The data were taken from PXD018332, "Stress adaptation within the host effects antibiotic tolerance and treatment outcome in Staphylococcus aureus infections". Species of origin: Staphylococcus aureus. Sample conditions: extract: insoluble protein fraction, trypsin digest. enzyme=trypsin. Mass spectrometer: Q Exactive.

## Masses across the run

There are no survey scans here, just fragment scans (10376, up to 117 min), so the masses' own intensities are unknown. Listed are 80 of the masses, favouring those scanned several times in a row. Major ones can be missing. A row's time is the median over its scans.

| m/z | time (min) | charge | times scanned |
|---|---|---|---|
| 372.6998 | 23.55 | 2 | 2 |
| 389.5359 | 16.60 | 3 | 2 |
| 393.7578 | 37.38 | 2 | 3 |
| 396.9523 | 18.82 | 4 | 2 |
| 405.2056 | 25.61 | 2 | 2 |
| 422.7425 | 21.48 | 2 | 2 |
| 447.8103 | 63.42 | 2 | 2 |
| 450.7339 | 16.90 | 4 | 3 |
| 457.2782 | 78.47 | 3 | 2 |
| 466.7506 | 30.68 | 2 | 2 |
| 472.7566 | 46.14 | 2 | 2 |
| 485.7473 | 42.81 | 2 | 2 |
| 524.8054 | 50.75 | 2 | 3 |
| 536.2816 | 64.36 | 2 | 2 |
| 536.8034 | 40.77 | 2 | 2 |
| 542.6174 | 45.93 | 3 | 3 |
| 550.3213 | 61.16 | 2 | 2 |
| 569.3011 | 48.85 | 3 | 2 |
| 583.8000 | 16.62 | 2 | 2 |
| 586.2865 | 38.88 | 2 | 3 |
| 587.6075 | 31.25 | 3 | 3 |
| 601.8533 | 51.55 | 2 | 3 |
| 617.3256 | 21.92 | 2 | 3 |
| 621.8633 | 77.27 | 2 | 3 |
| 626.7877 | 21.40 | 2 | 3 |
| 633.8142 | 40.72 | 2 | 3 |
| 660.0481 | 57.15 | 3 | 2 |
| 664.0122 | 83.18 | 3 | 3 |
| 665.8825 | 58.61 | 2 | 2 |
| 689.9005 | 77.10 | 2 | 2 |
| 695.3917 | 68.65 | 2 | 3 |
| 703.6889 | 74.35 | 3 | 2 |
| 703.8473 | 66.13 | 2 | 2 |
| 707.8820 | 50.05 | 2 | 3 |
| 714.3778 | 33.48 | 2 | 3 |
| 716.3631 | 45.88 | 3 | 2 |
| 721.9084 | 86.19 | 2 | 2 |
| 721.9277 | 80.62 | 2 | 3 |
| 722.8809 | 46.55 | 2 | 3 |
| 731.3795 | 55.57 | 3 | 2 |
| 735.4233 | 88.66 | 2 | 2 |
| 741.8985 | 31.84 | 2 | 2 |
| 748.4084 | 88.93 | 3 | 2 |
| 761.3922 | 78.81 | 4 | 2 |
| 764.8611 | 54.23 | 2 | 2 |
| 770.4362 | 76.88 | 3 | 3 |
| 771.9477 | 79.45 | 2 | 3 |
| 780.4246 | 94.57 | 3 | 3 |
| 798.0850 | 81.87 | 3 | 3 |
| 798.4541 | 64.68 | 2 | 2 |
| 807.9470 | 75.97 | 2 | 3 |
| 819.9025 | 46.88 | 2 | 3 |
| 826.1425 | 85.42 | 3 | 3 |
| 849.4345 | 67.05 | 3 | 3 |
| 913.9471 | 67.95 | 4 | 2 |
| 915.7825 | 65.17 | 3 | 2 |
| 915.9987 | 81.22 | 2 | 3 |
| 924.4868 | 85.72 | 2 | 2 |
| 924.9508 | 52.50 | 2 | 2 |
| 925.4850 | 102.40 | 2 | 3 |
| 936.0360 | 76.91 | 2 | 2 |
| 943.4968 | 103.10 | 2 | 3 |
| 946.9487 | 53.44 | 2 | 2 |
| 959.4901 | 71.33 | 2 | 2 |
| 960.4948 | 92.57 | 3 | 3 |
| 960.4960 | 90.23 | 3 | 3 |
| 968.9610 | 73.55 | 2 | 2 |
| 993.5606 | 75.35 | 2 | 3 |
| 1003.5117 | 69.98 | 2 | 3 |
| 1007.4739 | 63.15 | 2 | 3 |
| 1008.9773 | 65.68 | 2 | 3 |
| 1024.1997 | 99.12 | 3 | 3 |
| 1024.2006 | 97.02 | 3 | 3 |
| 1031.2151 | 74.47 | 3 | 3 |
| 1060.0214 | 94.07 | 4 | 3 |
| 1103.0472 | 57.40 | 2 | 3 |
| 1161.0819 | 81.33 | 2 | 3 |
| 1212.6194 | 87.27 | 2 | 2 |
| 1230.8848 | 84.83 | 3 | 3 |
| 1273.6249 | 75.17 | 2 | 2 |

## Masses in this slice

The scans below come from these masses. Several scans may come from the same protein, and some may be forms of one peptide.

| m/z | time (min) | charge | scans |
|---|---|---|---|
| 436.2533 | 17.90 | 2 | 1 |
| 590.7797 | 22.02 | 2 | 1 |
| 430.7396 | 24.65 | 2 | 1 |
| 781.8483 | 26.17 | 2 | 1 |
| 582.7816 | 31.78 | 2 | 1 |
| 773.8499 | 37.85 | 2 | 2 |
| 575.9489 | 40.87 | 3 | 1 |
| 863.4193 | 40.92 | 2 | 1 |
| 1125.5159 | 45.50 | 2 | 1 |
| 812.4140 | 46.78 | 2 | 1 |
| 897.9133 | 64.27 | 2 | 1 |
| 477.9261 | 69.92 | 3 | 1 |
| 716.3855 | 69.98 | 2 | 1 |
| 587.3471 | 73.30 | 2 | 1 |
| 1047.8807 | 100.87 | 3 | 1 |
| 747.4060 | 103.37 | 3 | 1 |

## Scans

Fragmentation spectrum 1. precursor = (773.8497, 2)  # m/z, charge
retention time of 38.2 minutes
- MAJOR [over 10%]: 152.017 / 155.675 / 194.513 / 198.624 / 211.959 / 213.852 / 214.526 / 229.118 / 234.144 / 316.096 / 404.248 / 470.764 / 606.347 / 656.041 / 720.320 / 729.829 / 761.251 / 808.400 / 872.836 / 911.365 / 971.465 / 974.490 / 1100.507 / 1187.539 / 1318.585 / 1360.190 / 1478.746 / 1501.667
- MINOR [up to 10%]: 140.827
Annotated peaks: {"y2": 234.144, "y4": 404.248, "y6": 606.347, "y8": 808.400, "y9": 971.465, "y10": 1100.507, "y11": 1187.539, "y12": 1318.585, "b2": 229.118}
Match: LDMSEYSDTTAVSK
P(correct): 0.99

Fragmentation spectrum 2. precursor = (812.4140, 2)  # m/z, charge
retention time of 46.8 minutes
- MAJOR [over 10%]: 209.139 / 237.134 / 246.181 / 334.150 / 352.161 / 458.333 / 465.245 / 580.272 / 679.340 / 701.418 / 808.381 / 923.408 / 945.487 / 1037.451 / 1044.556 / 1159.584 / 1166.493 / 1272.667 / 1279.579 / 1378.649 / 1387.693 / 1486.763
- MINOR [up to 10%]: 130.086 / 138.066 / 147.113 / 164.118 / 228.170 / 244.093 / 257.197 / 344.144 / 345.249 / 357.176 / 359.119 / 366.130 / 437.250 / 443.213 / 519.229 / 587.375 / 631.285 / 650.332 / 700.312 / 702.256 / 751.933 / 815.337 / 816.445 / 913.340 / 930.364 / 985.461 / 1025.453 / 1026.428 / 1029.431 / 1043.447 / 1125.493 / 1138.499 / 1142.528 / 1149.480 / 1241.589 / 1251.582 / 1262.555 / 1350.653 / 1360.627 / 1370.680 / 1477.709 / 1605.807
Annotated peaks: {"y1": 147.113, "y2": 246.181, "y3": 345.249, "y4": 458.333, "y5": 587.375, "y6": 701.418, "y7": 816.445, "y8": 945.487, "y9": 1044.556, "y10": 1159.584, "y11": 1272.667, "y12": 1387.693, "y13": 1486.763, "b2": 237.134, "b3": 352.161, "b4": 465.245, "b5": 580.272, "b6": 679.340, "b7": 808.381, "b8": 923.408, "b9": 1037.451, "b9^2+": 519.229, "b10": 1166.493, "b11": 1279.579, "b12": 1378.649, "b13": 1477.709, "y1-NH3": 130.086, "y2-H2O": 228.170, "b3-H2O": 334.150, "b11-NH3": 1262.555, "b11-H2O^2+": 631.285, "b12-H2O": 1360.627, "a2": 209.139, "a4": 437.250, "a10": 1138.499, "a11": 1251.582, "a12": 1350.653, "int NE": 244.093, "int DID": 344.144, "int NEL": 357.176, "int EDN": 359.119, "int VDID": 443.213}
Match: HVDIDVEDNELVVK
P(correct): 0.99

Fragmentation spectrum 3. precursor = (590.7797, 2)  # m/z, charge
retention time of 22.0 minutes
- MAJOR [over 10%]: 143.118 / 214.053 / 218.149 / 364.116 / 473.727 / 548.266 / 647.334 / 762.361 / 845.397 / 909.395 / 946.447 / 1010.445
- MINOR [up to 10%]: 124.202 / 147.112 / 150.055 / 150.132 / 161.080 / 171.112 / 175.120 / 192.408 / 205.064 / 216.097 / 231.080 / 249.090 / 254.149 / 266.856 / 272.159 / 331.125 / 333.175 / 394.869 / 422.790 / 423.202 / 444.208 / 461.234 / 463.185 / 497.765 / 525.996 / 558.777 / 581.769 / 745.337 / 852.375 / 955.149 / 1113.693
Annotated peaks: {"y1": 147.112, "y2": 218.149, "y3": 333.175, "y4": 461.234, "y5": 548.266, "y6": 647.334, "y7": 762.361, "y8": 909.395, "y9": 1010.445, "b2": 171.112, "b3": 272.159, "y4-NH3": 444.208, "y7-NH3": 745.337, "y8-CH4SO": 845.397, "y9-CH4SO": 946.447, "b3-H2O": 254.149, "a2": 143.118, "precursor-CH4SO^2+": 558.777, "precursor-H2O^2+": 581.769, "int SQ": 216.097, "int TM(ox)-H2O": 231.080, "int TM(ox)": 249.090, "int SQD": 331.125, "int TM(ox)D": 364.116, "int TM(ox)DV": 463.185}
Match: GITM(ox)DVSQDAK
P(correct): 0.99

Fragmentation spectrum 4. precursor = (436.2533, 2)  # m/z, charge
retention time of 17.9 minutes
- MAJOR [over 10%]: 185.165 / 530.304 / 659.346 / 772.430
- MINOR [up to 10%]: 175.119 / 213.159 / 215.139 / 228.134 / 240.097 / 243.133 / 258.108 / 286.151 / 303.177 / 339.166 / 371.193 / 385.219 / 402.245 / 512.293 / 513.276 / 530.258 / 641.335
Annotated peaks: {"y1": 175.119, "y3": 402.245, "y4": 530.304, "y5": 659.346, "b2": 213.159, "y3-NH3": 385.219, "y4-H2O": 512.293, "y4-NH3": 513.276, "y5-H2O": 641.335, "a2": 185.165, "int QV": 228.134, "int EQ-H2O": 240.097, "int EQ": 258.108}
Match: IVEQQVR
P(correct): 0.95

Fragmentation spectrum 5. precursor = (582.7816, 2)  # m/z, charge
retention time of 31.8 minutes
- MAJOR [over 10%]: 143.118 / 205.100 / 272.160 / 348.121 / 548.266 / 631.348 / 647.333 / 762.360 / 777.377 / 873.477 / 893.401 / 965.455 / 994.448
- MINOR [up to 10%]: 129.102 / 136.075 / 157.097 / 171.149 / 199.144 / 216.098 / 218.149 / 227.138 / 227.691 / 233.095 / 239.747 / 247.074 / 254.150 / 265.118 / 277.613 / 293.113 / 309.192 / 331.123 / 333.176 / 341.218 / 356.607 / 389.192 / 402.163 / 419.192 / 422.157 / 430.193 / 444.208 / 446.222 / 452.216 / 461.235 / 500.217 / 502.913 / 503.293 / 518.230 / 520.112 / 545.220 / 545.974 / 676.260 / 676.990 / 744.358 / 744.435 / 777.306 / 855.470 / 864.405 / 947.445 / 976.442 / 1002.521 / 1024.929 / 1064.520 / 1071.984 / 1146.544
Relative to scan 3, the neutral mass is about 16.00 Da lighter. The peaks in common include that scan's b3, y2, y3, y4, y5, y6 and y7. Shifted by that mass: that scan's y8 to 893.401, y9 to 994.448.
Annotated peaks: {"y2": 218.149, "y3": 333.176, "y4": 461.235, "y5": 548.266, "y6": 647.333, "y7": 762.360, "y8": 893.401, "y9": 994.448, "b3": 272.160, "b5": 518.230, "y1-H2O": 129.102, "y4-NH3": 444.208, "y9-H2O": 976.442, "b3-H2O": 254.150, "b5-H2O": 500.217, "a2": 143.118, "int TM-CO": 205.100, "int SQ": 216.098, "int TM": 233.095, "int MD": 247.074, "int SQD": 331.123, "int TMD": 348.121, "int SQDA": 402.163, "int DVSQ": 430.193}
Match: GITMDVSQDAK
P(correct): 0.99
Probably mixed in: VVTSPSFSPDK (2+), giving b2 199.144, y4 446.222, y7 777.377, y8 864.405, y9 965.455, y10 1064.520

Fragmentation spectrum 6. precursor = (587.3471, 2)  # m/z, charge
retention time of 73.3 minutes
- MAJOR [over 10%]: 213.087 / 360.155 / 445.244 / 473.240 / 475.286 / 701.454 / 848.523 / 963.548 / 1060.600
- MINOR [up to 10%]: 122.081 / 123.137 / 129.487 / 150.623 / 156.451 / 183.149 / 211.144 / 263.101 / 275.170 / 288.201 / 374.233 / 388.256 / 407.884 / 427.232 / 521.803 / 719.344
Annotated peaks: {"y3": 275.170, "y4": 388.256, "y5": 475.286, "y7": 701.454, "y8": 848.523, "y9": 963.548, "y10": 1060.600, "b2": 211.144, "b4": 473.240, "y10-H2O^2+": 521.803, "a2": 183.149, "a4": 445.244, "int PD": 213.087, "int DF": 263.101, "int PDF": 360.155}
Match: LPDFILSLGAK
P(correct): 0.99

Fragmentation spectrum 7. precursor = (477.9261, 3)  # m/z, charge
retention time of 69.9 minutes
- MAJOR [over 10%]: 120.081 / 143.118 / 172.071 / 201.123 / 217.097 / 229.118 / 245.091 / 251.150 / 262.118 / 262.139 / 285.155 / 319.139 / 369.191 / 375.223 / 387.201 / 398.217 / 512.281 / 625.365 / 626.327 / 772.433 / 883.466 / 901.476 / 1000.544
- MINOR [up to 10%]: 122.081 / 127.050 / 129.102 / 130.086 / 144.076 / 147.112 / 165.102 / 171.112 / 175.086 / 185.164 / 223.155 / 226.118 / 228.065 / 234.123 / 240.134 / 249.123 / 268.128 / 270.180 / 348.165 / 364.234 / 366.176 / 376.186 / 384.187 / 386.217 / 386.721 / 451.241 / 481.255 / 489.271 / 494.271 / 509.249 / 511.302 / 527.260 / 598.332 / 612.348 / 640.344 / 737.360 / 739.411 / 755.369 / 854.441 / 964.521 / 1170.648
Annotated peaks: {"y1": 147.112, "y2": 262.139, "y3": 375.223, "y4": 512.281, "y5": 625.365, "y6": 772.433, "y6^2+": 386.721, "y7": 901.476, "y7^2+": 451.241, "y8": 1000.544, "b2": 262.118, "b3": 319.139, "y1-H2O": 129.102, "y1-NH3": 130.086, "y4-H2O": 494.271, "y7-H2O": 883.466, "b2-NH3": 245.091, "a2": 234.123, "int GI-CO": 143.118, "int NG-CO": 144.076, "int GI": 171.112, "int NG": 172.071, "int VE-CO": 201.123, "int LH-CO": 223.155, "int VE": 229.118, "int LH": 251.150, "int GIV": 270.180, "int NGI": 285.155, "int LHL": 364.234, "int HLD": 366.176, "int VEF": 376.186, "int FLH": 398.217, "int IVEF": 489.271, "int FLHL": 511.302, "int EFLH": 527.260, "imm F": 120.081}
Match: FNGIVEFLHLDK
P(correct): 0.50
Close rivals: FNGIVEFIHLDK, 0.50
Leucine and isoleucine cannot be told apart here.

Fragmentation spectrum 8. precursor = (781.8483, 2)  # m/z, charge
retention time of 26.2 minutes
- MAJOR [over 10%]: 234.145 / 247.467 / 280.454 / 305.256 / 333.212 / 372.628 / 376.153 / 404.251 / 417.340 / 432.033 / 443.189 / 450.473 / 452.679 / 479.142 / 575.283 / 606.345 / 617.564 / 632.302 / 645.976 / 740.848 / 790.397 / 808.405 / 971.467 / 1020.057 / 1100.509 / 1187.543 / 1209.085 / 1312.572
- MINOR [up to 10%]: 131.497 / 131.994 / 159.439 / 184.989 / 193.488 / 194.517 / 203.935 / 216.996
Relative to scan 1, this peptide measures about 16.00 Da heavier. The peaks in common include that scan's y2, y4, y6, y8, y9, y10 and y11.
Annotated peaks: {"y2": 234.145, "y3": 333.212, "y4": 404.251, "y6": 606.345, "y8": 808.405, "y9": 971.467, "y10": 1100.509, "y11": 1187.543, "b3": 376.153, "y8-H2O": 790.397, "int DM(ox)SE": 479.142}
Match: LDM(ox)SEYSDTTAVSK
P(correct): 0.99

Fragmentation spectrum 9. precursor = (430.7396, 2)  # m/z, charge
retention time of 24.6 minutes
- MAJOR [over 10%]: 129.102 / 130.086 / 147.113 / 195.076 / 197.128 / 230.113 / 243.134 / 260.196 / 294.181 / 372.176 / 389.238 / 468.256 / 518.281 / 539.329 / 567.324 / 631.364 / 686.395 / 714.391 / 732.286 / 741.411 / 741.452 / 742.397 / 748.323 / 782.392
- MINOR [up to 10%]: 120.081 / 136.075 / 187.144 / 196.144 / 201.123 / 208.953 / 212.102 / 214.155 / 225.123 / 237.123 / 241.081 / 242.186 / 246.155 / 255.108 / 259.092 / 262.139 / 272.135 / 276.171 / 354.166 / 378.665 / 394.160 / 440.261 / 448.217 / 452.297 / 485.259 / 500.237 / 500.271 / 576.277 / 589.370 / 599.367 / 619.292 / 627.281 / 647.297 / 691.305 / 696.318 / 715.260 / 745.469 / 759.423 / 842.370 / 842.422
Annotated peaks: {"y1": 147.113, "y2": 260.196, "y3": 389.238, "y4": 518.281, "y5": 631.364, "y6": 759.423, "b2": 230.113, "y1-H2O": 129.102, "y1-NH3": 130.086, "y2-H2O": 242.186, "y4-H2O": 500.271, "y6-H2O": 741.411, "y6-NH3": 742.397, "b2-H2O": 212.102, "int IE-H2O": 225.123, "int EE-H2O": 241.081, "int IE": 243.134, "int EE": 259.092, "int IEE-H2O": 354.166, "int IEE": 372.176, "int IEEL": 485.259, "int QIEE": 500.237}
Match: TQIEELK
P(correct): 0.99
Probably mixed in: DRPVVFK (2+), giving b2 272.135, y2 294.181, b4 468.256, b5 567.324, y5 589.370, b6 714.391, y6 745.469

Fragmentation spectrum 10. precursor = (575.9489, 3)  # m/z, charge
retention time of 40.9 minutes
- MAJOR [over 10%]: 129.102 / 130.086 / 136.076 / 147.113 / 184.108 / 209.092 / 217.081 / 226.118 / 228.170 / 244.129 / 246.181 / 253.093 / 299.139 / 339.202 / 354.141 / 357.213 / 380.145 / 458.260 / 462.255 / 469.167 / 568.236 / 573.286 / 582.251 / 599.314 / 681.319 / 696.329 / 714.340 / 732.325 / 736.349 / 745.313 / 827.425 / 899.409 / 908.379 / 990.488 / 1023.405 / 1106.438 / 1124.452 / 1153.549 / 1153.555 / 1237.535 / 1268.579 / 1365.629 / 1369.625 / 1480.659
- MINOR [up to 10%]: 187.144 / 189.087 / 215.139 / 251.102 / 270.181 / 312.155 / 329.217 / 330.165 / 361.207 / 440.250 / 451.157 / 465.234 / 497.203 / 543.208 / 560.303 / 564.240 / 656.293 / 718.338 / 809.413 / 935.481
Annotated peaks: {"y1": 147.113, "y2": 246.181, "y3": 361.207, "y4": 462.255, "y5": 599.314, "y6": 714.340, "y7": 827.425, "y8": 990.488, "y9": 1153.555, "y10": 1268.579, "y11": 1369.625, "b2": 244.129, "b3": 357.213, "b4": 458.260, "b5": 573.286, "b6": 736.349, "b7": 899.409, "b11": 1365.629, "b12": 1480.659, "y1-H2O": 129.102, "y1-NH3": 130.086, "y2-H2O": 228.170, "y6-H2O": 696.329, "y7-H2O": 809.413, "b2-H2O": 226.118, "b3-H2O": 339.202, "b4-H2O": 440.250, "b6-H2O": 718.338, "b12-NH3^2+": 732.325, "a3": 329.217, "int IT-CO": 187.144, "int TD-CO": 189.087, "int IT": 215.139, "int TD": 217.081, "int DH": 253.093, "int ITD-H2O": 312.155, "int ITD": 330.165, "int DHT": 354.141, "int TDY": 380.145, "int DHTD": 469.167, "int TDYY": 543.208, "imm Y": 136.076}
Match: DKITDYYLDHTDVK
P(correct): 0.99

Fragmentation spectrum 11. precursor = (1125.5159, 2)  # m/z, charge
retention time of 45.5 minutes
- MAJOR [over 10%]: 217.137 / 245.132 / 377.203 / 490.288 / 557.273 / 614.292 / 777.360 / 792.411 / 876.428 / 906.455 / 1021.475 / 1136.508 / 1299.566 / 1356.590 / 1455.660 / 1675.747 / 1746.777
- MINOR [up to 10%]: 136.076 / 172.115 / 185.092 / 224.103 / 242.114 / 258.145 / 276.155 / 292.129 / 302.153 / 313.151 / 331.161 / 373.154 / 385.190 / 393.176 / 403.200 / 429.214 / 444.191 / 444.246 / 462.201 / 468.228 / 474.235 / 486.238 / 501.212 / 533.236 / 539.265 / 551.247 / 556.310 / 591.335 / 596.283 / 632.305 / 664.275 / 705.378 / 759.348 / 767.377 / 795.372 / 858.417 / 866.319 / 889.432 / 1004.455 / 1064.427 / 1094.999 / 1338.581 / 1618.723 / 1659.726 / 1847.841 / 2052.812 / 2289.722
Annotated peaks: {"y2": 276.155, "y3": 377.203, "y4": 490.288, "y5": 591.335, "y6": 705.378, "y7": 792.411, "y8": 906.455, "y9": 1021.475, "y10": 1136.508, "y11": 1299.566, "y12": 1356.590, "y13": 1455.660, "y14": 1618.723, "y15": 1675.747, "y16": 1746.777, "y17": 1847.841, "b2": 245.132, "b3": 302.153, "b4": 403.200, "b7": 632.305, "b8": 795.372, "y2-H2O": 258.145, "y8-NH3": 889.432, "y9-NH3": 1004.455, "y12-H2O": 1338.581, "b4-H2O": 385.190, "b5-H2O": 486.238, "b6-H2O": 557.273, "b7-H2O": 614.292, "b8-H2O": 777.360, "b9-H2O": 876.428, "a2": 217.137, "a8": 767.377, "int AGY": 292.129, "int GTTA": 331.161, "int TAGY": 393.176, "imm Y": 136.076}
Match: MIGTTAGYVGYDDNSNTLTEK
P(correct): 0.99

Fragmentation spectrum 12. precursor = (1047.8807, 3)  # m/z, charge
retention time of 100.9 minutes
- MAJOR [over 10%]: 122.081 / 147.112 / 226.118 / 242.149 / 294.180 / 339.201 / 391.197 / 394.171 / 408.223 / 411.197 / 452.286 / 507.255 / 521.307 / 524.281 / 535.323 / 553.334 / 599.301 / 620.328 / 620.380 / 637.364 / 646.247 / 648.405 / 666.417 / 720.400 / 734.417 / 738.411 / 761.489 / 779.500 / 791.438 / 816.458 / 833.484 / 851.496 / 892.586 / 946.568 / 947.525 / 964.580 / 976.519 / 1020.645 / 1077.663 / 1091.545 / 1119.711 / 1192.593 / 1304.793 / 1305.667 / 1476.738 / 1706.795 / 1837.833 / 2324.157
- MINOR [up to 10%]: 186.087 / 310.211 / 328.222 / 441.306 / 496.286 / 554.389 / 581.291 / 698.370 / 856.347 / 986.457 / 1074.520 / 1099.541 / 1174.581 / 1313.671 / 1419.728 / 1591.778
Annotated peaks: {"y1": 147.112, "y2": 294.180, "y3": 408.223, "y4": 521.307, "y5": 620.380, "y6": 734.417, "y7": 791.438, "y9": 976.519, "y10": 1091.545, "y11": 1192.593, "y12": 1305.667, "y13": 1419.728, "y14": 1476.738, "y15": 1591.778, "y16": 1706.795, "y17": 1837.833, "b2": 186.087, "b4": 411.197, "b5": 524.281, "b6": 637.364, "b7": 738.411, "b8": 851.496, "b9": 964.580, "b10": 1077.663, "b12": 1304.793, "y3-NH3": 391.197, "y10-NH3": 1074.520, "y11-H2O": 1174.581, "b4-NH3": 394.171, "b5-NH3": 507.255, "b7-H2O": 720.400, "b8-H2O": 833.484, "b9-H2O": 946.568, "a5": 496.286, "int PQ": 226.118, "int QI": 242.149, "int ILT-H2O": 310.211, "int ILT": 328.222, "int PQI": 339.201, "int ILTL": 441.306, "int PQIL": 452.286, "int PQILT": 553.334, "int PQILTL": 666.417}
Match: ANPQILTLLLQVMDDGNLTDGQGNVINFK
P(correct): 0.99

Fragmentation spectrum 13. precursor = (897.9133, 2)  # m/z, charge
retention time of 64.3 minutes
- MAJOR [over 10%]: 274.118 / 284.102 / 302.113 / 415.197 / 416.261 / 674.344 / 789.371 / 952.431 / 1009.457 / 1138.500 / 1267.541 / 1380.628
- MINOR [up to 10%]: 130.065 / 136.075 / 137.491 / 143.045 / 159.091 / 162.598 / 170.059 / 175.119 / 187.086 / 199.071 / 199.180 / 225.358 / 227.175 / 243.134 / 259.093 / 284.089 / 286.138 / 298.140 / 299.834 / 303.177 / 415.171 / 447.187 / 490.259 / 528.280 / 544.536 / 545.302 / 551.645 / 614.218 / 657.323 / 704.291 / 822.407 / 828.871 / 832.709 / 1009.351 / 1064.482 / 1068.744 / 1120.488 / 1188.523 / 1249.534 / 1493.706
Annotated peaks: {"y1": 175.119, "y3": 303.177, "y4": 416.261, "y5": 545.302, "y6": 674.344, "y7": 789.371, "y8": 952.431, "y9": 1009.457, "y10": 1138.500, "y11": 1267.541, "y12": 1380.628, "y13": 1493.706, "b2": 302.113, "b3": 415.197, "b4": 528.280, "b5": 657.323, "y10-H2O": 1120.488, "y11-H2O": 1249.534, "b2-H2O": 284.102, "a2": 274.118, "int LI-CO": 199.180, "int LI": 227.175, "int IE": 243.134, "int EE": 259.093, "imm Y": 136.075, "imm W": 159.091}
Match: DWLIEEGYDEELGAR
P(correct): 0.99

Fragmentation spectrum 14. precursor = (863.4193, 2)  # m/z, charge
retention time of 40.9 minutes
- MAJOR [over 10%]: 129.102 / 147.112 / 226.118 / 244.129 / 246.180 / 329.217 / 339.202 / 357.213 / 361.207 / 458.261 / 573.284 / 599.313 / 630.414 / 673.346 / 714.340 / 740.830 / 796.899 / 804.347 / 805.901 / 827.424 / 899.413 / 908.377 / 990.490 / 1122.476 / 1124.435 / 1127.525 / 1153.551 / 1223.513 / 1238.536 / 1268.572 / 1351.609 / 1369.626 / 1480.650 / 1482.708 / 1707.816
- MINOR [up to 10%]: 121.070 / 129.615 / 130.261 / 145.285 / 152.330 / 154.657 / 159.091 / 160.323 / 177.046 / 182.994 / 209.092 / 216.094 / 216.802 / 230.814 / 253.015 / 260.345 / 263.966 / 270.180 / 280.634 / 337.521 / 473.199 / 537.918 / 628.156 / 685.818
Same neutral mass as scan 10, in a different charge state and at about the same time. Recurring here: scan 10's y3, y5, y6, y7, y8, y9, y10 and y11.
Annotated peaks: {"y1": 147.112, "y2": 246.180, "y3": 361.207, "y5": 599.313, "y6": 714.340, "y7": 827.424, "y8": 990.490, "y9": 1153.551, "y10": 1268.572, "y11": 1369.626, "y12": 1482.708, "y13^2+": 805.901, "b2": 244.129, "b3": 357.213, "b4": 458.261, "b5": 573.284, "b7": 899.413, "b9": 1127.525, "b12": 1480.650, "b12^2+": 740.830, "y1-H2O": 129.102, "y11-H2O": 1351.609, "y13-H2O^2+": 796.899, "b2-H2O": 226.118, "b3-H2O": 339.202, "a3": 329.217}
Match: DKITDYYLDHTDVK
P(correct): 0.99

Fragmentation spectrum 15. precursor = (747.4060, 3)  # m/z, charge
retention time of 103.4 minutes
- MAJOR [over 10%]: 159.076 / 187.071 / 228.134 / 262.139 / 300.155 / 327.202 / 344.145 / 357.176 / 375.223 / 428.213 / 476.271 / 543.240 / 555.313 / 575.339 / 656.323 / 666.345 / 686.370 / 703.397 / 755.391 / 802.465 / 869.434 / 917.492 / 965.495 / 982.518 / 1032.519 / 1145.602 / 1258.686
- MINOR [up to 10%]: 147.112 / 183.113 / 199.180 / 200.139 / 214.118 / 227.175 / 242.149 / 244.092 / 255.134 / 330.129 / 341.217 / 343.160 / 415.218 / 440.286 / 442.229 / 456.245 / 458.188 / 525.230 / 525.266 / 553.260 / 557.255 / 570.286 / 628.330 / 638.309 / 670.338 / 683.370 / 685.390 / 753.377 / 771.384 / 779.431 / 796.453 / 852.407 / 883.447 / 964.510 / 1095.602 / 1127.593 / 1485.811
Annotated peaks: {"y1": 147.112, "y2": 262.139, "y3": 375.223, "y4": 476.271, "y5": 575.339, "y6": 703.397, "y7": 802.465, "y8": 917.492, "y9": 1032.519, "y10": 1145.602, "y11": 1258.686, "y13": 1485.811, "b2": 187.071, "b3": 300.155, "b4": 428.213, "b5": 543.240, "b6": 656.323, "b7": 755.391, "b8": 869.434, "b9": 982.518, "b10": 1095.602, "y6-H2O": 685.390, "y6-NH3": 686.370, "y10-H2O": 1127.593, "b5-H2O": 525.230, "b6-H2O": 638.309, "b8-NH3": 852.407, "b9-H2O": 964.510, "b9-NH3": 965.495, "a2": 159.076, "a6": 628.330, "int LL-CO": 199.180, "int NL-CO": 200.139, "int VN": 214.118, "int LL": 227.175, "int NL": 228.134, "int LQ": 242.149, "int QD": 244.092, "int IVN": 327.202, "int DDV": 330.129, "int NLL": 341.217, "int DVQ": 343.160, "int LDD": 344.145, "int LQD": 357.176, "int IVNL": 440.286, "int DIVN": 442.229, "int QDIV": 456.245, "int DDVQ": 458.188}
Match: DALQDIVNLLLDDVQVTLDK
P(correct): 0.99

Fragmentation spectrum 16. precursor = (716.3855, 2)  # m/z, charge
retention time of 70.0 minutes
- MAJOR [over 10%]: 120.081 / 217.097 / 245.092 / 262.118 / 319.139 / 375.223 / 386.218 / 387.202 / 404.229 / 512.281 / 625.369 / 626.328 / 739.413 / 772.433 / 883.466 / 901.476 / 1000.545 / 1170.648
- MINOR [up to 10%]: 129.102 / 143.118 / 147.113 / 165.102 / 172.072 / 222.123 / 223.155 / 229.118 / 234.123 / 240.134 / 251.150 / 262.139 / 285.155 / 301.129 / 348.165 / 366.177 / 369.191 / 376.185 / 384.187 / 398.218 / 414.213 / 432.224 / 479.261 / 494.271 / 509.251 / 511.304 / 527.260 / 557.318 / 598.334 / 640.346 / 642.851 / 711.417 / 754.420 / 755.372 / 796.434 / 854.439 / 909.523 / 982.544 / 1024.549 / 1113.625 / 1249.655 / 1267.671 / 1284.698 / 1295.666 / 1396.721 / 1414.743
Annotated peaks: {"y1": 147.113, "y2": 262.139, "y3": 375.223, "y4": 512.281, "y5": 625.369, "y6": 772.433, "y7": 901.476, "y8": 1000.545, "y9": 1113.625, "y9^2+": 557.318, "y11": 1284.698, "y11^2+": 642.851, "b2": 262.118, "b3": 319.139, "b4": 432.224, "y1-H2O": 129.102, "y4-H2O": 494.271, "y6-H2O": 754.420, "y7-H2O": 883.466, "b2-NH3": 245.092, "b3-H2O": 301.129, "b4-H2O": 414.213, "a2": 234.123, "a4": 404.229, "int NG": 172.072, "int LH-CO": 223.155, "int VE": 229.118, "int LH": 251.150, "int NGI": 285.155, "int HLD": 366.177, "int VEF": 376.185, "int FLH": 398.218, "int LHLD": 479.261, "int FLHL": 511.304, "int EFLH": 527.260, "imm F": 120.081}
Match: FNGIVEFLHLDK
P(correct): 0.50
Close rivals: FNGIVEFIHLDK, 0.50
Leucine and isoleucine cannot be told apart here.

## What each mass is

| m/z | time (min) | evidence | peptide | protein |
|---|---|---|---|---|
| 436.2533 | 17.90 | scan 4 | IVEQQVR | clpL |
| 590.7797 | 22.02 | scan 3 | GITM(ox)DVSQDAK | clpL |
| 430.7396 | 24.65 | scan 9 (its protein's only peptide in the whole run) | TQIEELK | thioredoxin-dependent peroxiredoxin (A0ABD6JPQ0) (rests on one peptide) |
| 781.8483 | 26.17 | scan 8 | LDM(ox)SEYSDTTAVSK | clpL |
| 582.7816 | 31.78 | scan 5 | GITMDVSQDAK | clpL |
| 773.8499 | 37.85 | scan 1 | LDMSEYSDTTAVSK | clpL |
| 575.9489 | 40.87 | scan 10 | DKITDYYLDHTDVK | clpL |
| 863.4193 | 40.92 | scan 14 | DKITDYYLDHTDVK | clpL |
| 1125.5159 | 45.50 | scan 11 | MIGTTAGYVGYDDNSNTLTEK | clpL |
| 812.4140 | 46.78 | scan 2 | HVDIDVEDNELVVK | clpL |
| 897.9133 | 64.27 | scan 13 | DWLIEEGYDEELGAR | clpL |
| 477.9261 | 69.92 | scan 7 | FNGIVEFLHLDK (I or L uncertain) | clpL |
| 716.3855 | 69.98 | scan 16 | FNGIVEFLHLDK (I or L uncertain) | clpL |
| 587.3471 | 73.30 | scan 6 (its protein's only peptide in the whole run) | LPDFILSLGAK | Aldehyde reductase (A0A131HRE5) (rests on one peptide) |
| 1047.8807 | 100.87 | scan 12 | ANPQILTLLLQVMDDGNLTDGQGNVINFK | clpL |
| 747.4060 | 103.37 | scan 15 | DALQDIVNLLLDDVQVTLDK | clpL |

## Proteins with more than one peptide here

- Scans 1, 2, 3, 4, 5, 7, 8, 10, 11, 12, 13, 14, 15 and 16: 10 peptides of ATP-dependent Clp protease ATP-binding subunit ClpL (clpL, Q99R88). These scans cover residues 484-518, 535-563, 602-633, 635-660 and 665-699 of its 701 residues.